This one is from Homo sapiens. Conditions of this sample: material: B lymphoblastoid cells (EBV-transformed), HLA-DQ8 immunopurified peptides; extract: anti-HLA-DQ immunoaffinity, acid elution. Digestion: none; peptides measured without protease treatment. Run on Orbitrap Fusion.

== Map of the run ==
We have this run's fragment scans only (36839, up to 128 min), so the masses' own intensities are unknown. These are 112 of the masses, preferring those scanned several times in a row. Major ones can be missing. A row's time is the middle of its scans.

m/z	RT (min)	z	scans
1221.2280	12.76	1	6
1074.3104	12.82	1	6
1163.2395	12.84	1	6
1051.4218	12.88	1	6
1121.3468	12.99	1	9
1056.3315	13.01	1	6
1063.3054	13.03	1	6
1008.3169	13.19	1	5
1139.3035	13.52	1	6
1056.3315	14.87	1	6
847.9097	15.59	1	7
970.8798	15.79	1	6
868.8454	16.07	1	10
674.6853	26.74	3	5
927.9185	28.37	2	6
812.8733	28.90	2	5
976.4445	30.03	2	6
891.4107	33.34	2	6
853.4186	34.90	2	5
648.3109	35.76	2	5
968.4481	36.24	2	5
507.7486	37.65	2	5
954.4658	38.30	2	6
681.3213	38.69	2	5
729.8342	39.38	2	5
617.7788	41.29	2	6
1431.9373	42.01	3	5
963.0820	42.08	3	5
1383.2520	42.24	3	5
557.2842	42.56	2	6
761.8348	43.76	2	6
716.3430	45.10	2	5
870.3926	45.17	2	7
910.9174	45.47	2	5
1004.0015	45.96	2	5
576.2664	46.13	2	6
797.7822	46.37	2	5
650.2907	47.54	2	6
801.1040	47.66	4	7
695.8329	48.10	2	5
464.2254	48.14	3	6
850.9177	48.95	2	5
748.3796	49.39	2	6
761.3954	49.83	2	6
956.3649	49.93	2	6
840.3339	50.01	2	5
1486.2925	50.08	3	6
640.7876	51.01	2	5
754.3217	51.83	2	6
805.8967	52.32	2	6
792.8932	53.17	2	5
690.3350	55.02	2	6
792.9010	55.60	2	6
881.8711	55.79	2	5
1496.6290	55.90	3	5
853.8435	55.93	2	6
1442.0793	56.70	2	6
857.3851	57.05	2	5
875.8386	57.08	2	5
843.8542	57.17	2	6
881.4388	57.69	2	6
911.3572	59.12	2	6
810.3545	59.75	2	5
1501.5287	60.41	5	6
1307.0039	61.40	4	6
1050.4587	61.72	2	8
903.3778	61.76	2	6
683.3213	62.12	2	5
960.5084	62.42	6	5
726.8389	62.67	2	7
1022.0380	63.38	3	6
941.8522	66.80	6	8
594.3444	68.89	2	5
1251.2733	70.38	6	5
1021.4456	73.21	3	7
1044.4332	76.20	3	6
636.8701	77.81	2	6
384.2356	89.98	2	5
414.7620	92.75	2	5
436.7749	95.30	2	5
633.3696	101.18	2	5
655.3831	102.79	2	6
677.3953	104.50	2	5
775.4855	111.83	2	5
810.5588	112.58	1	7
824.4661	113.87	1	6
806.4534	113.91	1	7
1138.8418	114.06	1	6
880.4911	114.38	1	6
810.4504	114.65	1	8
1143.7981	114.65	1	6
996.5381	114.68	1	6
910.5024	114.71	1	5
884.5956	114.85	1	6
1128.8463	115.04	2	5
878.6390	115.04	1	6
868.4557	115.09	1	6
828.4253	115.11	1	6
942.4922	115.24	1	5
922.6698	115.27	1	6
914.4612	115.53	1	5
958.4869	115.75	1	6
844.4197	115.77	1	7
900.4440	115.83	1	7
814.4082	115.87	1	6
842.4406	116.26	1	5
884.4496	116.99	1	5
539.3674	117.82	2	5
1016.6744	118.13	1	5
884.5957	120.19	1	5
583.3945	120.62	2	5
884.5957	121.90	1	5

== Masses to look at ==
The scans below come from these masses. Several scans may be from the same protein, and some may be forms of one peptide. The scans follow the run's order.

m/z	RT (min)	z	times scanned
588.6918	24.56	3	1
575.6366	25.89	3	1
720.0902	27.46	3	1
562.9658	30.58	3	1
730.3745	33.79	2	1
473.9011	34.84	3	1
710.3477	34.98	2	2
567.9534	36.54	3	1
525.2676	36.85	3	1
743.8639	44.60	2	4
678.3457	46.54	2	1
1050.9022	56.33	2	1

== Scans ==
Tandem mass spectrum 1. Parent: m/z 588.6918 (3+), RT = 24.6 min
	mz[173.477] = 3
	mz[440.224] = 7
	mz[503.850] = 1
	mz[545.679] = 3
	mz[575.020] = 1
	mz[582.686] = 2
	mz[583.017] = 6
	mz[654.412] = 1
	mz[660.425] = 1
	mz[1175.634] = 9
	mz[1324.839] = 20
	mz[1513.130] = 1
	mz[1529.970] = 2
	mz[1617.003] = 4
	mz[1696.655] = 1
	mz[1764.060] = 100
Candidate sequences:
  APRDVRVRKIKPLSE: fairly confident
Protein: B-cell receptor CD22 (CD22, P20273)
Fragment assignments:
y11	1324.839
b4	440.224
b11^2	660.425
b13	1529.970
b14	1617.003
y11-NH3^2	654.412
precursor-H2O^3	582.686
precursor-NH3^3	583.017
precursor	1764.060

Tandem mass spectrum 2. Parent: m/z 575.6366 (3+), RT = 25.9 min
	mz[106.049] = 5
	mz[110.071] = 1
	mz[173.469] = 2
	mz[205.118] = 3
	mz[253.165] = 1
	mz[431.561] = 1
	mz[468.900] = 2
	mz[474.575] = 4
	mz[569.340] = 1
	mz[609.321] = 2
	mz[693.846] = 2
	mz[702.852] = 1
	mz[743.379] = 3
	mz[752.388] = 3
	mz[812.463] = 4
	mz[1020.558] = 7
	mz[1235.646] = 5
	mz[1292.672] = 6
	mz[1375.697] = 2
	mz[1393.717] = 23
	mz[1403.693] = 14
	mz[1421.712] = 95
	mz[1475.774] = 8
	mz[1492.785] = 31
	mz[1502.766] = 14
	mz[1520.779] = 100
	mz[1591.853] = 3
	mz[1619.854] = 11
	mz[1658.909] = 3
Candidate sequences:
  IRLGEKDAHSQGEVVS: confident
Protein: Golgi apparatus protein 1 (GLG1, Q92896)
Fragment assignments:
y1	106.049
y2	205.118
b5	569.340
b7	812.463
b9	1020.558
b11	1235.646
b12	1292.672
b13	1421.712
b14	1520.779
b15	1619.854
b2-NH3	253.165
b11-H2O^2	609.321
b13-H2O	1403.693
b13-NH3^2	702.852
b14-H2O	1502.766
b14-NH3^2	752.388
a13	1393.717
a14	1492.785
a15	1591.853
immonium H	110.071

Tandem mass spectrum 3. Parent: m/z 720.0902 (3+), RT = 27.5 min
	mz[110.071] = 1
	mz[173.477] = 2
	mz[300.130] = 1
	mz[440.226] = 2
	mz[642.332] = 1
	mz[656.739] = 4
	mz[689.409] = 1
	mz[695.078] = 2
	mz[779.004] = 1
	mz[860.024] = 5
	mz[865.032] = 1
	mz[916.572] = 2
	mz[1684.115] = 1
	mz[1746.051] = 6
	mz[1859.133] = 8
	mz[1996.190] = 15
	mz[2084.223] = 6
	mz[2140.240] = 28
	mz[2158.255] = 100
Candidate sequences:
  APRDVRVRKIKPLSEIHSG: tentative
Protein: B-cell receptor CD22 (CD22, P20273), if the peptide is right
Fragment assignments:
y3	300.130
y15^2	860.024
b4	440.226
b15	1746.051
b16	1859.133
b17	1996.190
precursor	2158.255
immonium H	110.071

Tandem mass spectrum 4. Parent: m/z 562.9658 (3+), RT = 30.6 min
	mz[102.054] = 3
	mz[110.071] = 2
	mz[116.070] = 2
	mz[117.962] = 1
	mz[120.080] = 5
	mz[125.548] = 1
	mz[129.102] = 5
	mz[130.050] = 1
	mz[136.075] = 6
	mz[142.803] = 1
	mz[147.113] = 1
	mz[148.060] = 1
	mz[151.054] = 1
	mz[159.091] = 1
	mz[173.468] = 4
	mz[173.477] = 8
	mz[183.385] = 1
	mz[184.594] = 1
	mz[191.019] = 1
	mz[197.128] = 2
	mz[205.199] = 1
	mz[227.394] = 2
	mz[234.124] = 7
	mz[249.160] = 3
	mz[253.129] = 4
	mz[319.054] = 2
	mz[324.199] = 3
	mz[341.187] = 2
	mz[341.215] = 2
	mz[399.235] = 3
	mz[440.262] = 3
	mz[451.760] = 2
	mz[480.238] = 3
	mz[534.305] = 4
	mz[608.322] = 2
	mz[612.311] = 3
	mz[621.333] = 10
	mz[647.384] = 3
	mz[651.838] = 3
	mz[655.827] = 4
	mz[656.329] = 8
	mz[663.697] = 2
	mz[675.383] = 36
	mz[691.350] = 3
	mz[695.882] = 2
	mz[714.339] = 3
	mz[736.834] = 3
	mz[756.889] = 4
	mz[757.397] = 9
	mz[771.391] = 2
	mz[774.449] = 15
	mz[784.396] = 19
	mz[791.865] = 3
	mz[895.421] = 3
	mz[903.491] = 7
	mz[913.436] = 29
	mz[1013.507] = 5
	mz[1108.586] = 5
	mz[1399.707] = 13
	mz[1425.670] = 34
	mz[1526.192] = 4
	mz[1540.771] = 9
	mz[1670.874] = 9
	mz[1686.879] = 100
Candidate sequences:
  IREYIVEYSRSGSK: confident
Protein: Sortilin-related receptor (SORL1, Q92673)
Fragment assignments:
y1	147.113
y5	534.305
y6	621.333
y7	784.396
y8	913.436
b3	399.235
b5	675.383
b6	774.449
b7	903.491
b13	1540.771
y1-H2O	129.102
y8-H2O	895.421
a5	647.384
precursor	1686.879
immonium E	102.054
immonium Y	136.075

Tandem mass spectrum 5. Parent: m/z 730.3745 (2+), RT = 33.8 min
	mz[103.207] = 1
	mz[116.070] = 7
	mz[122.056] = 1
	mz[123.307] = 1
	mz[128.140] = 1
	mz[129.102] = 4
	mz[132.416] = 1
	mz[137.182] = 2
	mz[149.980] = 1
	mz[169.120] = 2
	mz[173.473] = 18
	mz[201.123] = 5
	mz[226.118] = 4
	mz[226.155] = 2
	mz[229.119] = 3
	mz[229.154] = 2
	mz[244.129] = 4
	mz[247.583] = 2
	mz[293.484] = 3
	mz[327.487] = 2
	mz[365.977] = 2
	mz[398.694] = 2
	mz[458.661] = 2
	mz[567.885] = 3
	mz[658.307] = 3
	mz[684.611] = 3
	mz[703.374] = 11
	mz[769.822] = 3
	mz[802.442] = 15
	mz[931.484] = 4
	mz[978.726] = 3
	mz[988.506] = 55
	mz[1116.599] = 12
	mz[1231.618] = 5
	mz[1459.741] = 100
Candidate sequences:
  DIDKGEVSARQEL: confident
Protein: Elongation factor 2 (EEF2, P13639)
Fragment assignments:
y6	703.374
y7	802.442
y8	931.484
y9	988.506
y10	1116.599
y11	1231.618
b2	229.119
b6	658.307
a2	201.123
precursor	1459.741

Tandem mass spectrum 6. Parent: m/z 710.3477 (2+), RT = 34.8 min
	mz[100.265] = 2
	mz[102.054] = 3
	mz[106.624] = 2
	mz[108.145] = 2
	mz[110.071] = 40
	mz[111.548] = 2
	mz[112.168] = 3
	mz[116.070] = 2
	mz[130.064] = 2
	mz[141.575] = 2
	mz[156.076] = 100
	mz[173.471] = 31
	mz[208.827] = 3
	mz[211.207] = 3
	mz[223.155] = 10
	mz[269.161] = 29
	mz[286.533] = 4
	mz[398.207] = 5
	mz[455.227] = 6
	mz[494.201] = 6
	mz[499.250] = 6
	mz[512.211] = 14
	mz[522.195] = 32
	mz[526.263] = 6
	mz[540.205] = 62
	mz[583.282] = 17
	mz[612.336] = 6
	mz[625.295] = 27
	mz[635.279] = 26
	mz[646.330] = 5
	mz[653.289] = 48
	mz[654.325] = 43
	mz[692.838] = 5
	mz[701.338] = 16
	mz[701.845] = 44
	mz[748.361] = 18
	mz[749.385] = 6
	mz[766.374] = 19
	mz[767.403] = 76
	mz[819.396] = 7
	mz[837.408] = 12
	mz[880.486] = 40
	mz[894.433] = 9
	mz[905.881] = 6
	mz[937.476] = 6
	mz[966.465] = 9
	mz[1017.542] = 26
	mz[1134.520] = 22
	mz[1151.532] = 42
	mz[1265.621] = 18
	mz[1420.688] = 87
Candidate sequences:
  ESGEHIIAGAGELH: confident
Protein: Elongation factor 2 (EEF2, P13639)
Fragment assignments:
y1	156.076
y2	269.161
y3	398.207
y4	455.227
y5	526.263
y6	583.282
y7	654.325
y8	767.403
y9	880.486
y10	1017.542
b5	540.205
b6	653.289
b7	766.374
b8	837.408
b9	894.433
b12	1151.532
y8-H2O	749.385
b5-H2O	522.195
b6-H2O	635.279
b7-H2O	748.361
b8-H2O	819.396
a1	102.054
a5	512.211
a6	625.295
precursor-H2O^2	701.338
immonium H	110.071

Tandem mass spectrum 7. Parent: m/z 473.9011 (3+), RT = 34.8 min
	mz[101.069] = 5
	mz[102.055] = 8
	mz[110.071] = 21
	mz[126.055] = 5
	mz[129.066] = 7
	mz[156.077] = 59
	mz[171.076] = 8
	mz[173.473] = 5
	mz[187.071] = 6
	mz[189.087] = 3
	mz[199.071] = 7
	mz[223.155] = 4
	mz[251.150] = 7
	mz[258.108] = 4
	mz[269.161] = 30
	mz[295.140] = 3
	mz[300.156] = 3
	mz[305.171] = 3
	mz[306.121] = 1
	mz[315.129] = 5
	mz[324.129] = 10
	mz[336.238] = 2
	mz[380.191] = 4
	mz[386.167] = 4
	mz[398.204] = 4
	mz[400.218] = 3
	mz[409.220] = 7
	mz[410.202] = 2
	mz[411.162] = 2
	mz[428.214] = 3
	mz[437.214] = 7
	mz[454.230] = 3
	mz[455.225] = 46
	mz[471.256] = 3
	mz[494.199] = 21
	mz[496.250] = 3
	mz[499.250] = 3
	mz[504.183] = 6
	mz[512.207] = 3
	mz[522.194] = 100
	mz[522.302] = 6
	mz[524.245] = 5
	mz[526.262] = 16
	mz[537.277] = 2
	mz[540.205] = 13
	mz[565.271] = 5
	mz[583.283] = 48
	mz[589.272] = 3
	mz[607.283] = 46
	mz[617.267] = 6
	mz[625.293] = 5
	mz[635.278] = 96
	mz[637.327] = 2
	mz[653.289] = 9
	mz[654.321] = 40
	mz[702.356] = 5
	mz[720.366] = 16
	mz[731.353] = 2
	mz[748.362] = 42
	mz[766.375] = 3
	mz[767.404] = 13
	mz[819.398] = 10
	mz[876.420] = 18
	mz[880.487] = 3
The same neutral mass as scan 6, at another charge and at about the same time. The peaks in common include that scan's y2, y3, y4, y5, y6, y7, y8 and y9.
Candidate sequences:
  ESGEHIIAGAGELH: confident
Protein: Elongation factor 2 (EEF2, P13639)
Fragment assignments:
y1	156.077
y2	269.161
y3	398.204
y4	455.225
y5	526.262
y6	583.283
y7	654.321
y8	767.404
y9	880.487
b5	540.205
b6	653.289
b7	766.375
y2-H2O	251.150
y3-H2O	380.191
y4-H2O	437.214
y6-H2O	565.271
b2-H2O	199.071
b5-H2O	522.194
b6-H2O	635.278
b7-H2O	748.362
b8-H2O	819.398
b8-H2O^2	410.202
b9-H2O	876.420
a1	102.055
a2	189.087
a5	512.207
a6	625.293
int AG-CO	101.069
int AG	129.066
int GE	187.071
int AGE	258.108
int GEL	300.156
int GEH-H2O	306.121
int GAGE	315.129
int GEH	324.129
int SGEH	411.162
immonium H	110.071

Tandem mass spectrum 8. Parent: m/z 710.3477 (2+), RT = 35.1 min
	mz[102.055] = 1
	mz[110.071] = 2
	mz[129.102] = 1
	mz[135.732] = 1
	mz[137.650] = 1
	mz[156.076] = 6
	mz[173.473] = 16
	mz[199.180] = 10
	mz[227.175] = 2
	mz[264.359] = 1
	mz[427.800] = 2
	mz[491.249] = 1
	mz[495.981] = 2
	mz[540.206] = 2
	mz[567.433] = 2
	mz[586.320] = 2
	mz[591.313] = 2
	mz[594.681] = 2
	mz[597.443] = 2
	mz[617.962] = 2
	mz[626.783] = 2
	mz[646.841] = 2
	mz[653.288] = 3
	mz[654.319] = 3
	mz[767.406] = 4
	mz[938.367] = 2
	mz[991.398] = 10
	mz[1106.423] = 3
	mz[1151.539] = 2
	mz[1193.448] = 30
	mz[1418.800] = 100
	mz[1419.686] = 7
Same precursor as scan 6 and at about the same time. Recurring here: that scan's b5, b6, b12, y1, y7 and y8.
Candidate sequences:
  ESGEHIIAGAGELH: fairly confident
Protein: Elongation factor 2 (EEF2, P13639)
Fragment assignments:
y1	156.076
y7	654.319
y8	767.406
b5	540.206
b6	653.288
b12	1151.539
a1	102.055
precursor	1419.686
immonium H	110.071

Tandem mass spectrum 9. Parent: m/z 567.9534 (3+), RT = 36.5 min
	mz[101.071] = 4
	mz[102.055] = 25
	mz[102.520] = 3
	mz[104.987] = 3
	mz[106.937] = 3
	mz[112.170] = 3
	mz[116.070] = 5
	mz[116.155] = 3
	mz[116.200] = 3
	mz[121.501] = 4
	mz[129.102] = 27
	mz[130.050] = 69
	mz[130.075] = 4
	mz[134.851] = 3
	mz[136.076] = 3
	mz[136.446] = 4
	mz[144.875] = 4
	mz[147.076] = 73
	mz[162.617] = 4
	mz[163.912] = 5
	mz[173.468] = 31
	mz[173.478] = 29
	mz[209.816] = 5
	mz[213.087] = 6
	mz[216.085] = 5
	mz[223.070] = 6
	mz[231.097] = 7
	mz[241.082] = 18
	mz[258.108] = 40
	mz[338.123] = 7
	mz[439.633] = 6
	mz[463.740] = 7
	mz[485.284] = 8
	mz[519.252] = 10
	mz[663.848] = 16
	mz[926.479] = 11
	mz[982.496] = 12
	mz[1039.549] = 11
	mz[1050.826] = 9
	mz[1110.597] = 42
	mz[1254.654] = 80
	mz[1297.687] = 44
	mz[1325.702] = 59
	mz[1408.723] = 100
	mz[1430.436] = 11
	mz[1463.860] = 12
Candidate sequences:
  KSIYRYDLASGATEQ: fairly confident
Protein: Sortilin-related receptor (SORL1, Q92673)
Fragment assignments:
y1	147.076
b7	926.479
b7^2	463.740
b8	1039.549
b9	1110.597
b11	1254.654
b12	1325.702
y1-NH3	130.050
y2-H2O	258.108
b13-H2O	1408.723
a12	1297.687
int TE-H2O	213.087
int TE	231.097
immonium Q	101.071
immonium E	102.055
immonium Y	136.076

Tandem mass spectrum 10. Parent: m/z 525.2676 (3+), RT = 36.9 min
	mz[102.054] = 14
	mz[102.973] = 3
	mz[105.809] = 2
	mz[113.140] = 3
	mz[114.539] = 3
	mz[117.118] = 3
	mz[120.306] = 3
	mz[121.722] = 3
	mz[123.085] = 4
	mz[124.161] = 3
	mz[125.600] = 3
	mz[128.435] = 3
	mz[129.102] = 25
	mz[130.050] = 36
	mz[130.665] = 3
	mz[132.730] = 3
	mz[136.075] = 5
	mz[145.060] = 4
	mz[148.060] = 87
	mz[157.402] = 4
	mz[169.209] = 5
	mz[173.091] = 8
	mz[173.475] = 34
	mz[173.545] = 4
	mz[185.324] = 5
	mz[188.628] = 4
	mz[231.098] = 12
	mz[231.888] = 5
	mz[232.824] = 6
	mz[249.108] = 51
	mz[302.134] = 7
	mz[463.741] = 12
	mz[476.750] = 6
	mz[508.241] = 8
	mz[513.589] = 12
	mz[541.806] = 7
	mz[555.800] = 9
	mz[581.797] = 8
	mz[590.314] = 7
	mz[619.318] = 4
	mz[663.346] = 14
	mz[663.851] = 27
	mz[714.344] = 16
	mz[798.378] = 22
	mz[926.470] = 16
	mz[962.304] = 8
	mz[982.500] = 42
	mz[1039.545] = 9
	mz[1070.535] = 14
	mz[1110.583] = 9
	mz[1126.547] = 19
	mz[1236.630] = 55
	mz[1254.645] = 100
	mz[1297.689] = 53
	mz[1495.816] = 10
Compared with scan 9, the neutral mass is about 128.06 Da lighter. Recurring here: scan 9's b7, b7^2, b9 and b11.
Candidate sequences:
  KSIYRYDLASGATE: fairly confident
Protein: Sortilin-related receptor (SORL1, Q92673)
Fragment assignments:
y1	148.060
y2	249.108
b7	926.470
b7^2	463.741
b9	1110.583
b9^2	555.800
b11	1254.645
b12^2	663.346
y1-H2O	130.050
y2-H2O	231.098
y3-H2O	302.134
y13-H2O^2	714.344
b10-H2O^2	590.314
b11-H2O	1236.630
b11-NH3^2	619.318
int SG	145.060
int AT	173.091
immonium E	102.054
immonium Y	136.075

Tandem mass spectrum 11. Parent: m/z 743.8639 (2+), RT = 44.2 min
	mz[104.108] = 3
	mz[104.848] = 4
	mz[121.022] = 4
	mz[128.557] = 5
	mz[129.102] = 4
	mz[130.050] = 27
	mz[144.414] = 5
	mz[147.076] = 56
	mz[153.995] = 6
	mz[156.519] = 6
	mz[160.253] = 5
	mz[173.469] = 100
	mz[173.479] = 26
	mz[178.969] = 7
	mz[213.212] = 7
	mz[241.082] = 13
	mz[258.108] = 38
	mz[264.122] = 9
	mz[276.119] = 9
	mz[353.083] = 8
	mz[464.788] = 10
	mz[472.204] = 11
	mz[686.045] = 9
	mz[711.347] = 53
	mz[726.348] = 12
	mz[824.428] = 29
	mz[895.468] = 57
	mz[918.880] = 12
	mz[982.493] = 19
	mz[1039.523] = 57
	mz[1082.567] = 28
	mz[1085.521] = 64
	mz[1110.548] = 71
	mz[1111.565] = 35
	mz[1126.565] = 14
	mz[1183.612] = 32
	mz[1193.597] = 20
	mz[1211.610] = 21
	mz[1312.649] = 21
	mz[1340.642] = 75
Relative to scan 9, this peptide measures about 215.13 Da lighter. Recurring here: that scan's y1. Shifted by that mass: that scan's b7 to 711.347 (b5 here), b8 to 824.428 (b6 here), b9 to 895.468 (b7 here), b11 to 1039.523 (b9 here).
Candidate sequences:
  IYRYDLASGATEQ: confident
Protein: Sortilin-related receptor (SORL1, Q92673)
Fragment assignments:
y1	147.076
y2	276.119
b5	711.347
b6	824.428
b7	895.468
b8	982.493
b9	1039.523
b10	1110.548
b11	1211.610
b12	1340.642
y1-NH3	130.050
y2-H2O	258.108
b11-H2O	1193.597
a10	1082.567
a11	1183.612
a12	1312.649

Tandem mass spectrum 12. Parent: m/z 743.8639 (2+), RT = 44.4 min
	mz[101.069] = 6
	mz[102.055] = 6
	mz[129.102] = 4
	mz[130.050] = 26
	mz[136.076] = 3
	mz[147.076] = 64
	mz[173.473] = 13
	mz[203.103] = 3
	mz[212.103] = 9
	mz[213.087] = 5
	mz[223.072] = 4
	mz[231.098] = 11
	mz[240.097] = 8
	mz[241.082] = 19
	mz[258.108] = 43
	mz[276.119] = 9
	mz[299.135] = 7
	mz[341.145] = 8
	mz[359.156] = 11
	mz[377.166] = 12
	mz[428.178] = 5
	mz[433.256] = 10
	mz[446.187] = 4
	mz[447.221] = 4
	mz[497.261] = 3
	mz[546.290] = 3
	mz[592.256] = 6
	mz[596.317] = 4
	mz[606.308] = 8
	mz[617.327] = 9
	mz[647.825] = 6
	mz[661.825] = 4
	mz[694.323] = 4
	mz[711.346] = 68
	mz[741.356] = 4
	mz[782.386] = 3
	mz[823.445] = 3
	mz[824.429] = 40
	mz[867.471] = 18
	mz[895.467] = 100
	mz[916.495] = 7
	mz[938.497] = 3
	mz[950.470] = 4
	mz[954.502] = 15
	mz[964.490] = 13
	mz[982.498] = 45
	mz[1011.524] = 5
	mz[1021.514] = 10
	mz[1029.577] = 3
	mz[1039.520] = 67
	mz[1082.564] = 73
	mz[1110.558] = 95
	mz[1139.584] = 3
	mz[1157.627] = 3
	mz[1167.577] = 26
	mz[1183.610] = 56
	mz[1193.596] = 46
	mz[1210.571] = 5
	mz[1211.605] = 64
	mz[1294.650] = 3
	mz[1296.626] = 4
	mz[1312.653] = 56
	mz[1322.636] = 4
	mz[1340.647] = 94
The same precursor as scan 11 and at about the same time. Recurring here: that scan's b7, b8, b9, b10, b11, b12, y1 and y2.
Candidate sequences:
  IYRYDLASGATEQ: confident
Protein: Sortilin-related receptor (SORL1, Q92673)
Fragment assignments:
y1	147.076
y2	276.119
y3	377.166
y6	592.256
y11	1210.571
b3	433.256
b4	596.317
b5	711.346
b6	824.429
b7	895.467
b8	982.498
b9	1039.520
b10	1110.558
b11	1211.605
b11^2	606.308
b12	1340.647
y1-NH3	130.050
y2-H2O	258.108
y3-H2O	359.156
b5-NH3	694.323
b8-H2O	964.490
b9-H2O	1021.514
b11-H2O	1193.596
b12-H2O	1322.636
b12-H2O^2	661.825
a7	867.471
a8	954.502
a9	1011.524
a10	1082.564
a11	1183.610
a12	1312.653
int TE-CO	203.103
int TE-H2O	213.087
int TE	231.098
immonium Q	101.069
immonium E	102.055
immonium Y	136.076

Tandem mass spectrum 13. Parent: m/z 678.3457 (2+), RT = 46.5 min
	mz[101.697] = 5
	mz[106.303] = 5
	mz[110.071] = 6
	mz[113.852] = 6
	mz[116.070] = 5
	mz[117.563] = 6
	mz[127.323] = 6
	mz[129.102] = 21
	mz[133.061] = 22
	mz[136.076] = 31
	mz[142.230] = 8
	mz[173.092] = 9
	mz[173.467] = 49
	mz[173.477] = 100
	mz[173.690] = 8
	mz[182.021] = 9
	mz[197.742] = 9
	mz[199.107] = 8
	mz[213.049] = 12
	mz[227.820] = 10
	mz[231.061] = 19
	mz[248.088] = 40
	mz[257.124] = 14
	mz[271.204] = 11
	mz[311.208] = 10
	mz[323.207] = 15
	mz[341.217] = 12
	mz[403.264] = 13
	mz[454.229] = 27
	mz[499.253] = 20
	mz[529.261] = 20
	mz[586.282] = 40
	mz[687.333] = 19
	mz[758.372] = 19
Candidate sequences:
  LEQQVATGPALDN: confident
Protein: Plexin-B2 (PLXNB2, O15031)
Fragment assignments:
y1	133.061
y2	248.088
y5	529.261
y6	586.282
y7	687.333
y8	758.372
b4	499.253
y2-NH3	231.061

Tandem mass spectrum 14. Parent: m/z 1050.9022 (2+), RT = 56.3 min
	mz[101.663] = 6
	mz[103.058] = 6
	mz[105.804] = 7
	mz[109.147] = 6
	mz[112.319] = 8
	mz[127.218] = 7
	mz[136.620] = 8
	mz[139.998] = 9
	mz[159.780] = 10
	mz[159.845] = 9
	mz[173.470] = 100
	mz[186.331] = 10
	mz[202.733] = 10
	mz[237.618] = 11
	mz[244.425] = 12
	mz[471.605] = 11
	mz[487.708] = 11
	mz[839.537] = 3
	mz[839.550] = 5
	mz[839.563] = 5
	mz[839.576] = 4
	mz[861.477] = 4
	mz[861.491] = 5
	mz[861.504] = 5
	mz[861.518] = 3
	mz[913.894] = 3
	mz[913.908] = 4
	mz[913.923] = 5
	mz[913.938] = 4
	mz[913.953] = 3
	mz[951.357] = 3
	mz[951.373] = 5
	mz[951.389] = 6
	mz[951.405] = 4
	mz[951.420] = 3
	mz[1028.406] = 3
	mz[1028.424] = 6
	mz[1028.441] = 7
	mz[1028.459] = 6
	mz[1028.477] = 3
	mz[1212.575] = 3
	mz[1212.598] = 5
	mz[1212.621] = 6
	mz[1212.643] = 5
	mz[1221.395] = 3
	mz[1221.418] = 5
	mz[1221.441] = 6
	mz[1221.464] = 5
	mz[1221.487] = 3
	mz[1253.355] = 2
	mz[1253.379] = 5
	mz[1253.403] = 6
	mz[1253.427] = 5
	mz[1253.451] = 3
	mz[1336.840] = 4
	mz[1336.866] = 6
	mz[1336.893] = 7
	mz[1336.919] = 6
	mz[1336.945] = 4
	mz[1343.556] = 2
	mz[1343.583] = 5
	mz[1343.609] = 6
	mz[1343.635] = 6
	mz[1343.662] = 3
Candidate sequences: unidentified

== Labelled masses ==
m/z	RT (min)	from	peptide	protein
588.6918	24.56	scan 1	APRDVRVRKIKPLSE	CD22
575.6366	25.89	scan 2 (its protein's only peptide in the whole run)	IRLGEKDAHSQGEVVS	GLG1 (rests on one peptide)
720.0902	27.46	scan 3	APRDVRVRKIKPLSEIHSG (uncertain)	CD22, if the peptide is right
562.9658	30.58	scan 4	IREYIVEYSRSGSK	SORL1
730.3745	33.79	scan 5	DIDKGEVSARQEL	EEF2
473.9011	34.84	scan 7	ESGEHIIAGAGELH	EEF2
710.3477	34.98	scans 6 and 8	ESGEHIIAGAGELH	EEF2
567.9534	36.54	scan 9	KSIYRYDLASGATEQ	SORL1
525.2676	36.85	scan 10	KSIYRYDLASGATE	SORL1
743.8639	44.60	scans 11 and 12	IYRYDLASGATEQ	SORL1
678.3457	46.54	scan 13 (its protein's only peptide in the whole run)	LEQQVATGPALDN	PLXNB2 (rests on one peptide)
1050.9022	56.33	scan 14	unlabelled	-

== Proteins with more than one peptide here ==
- Scans 4, 9, 10, 11 and 12: 4 peptides of Sortilin-related receptor (SORL1, Q92673). These scans cover residues 767-781 and 1683-1696 of its 2214 residues.
- Scans 5, 6, 7 and 8: 2 peptides of Elongation factor 2 (EEF2, P13639). These scans cover residues 540-553 and 616-628 of its 858 residues.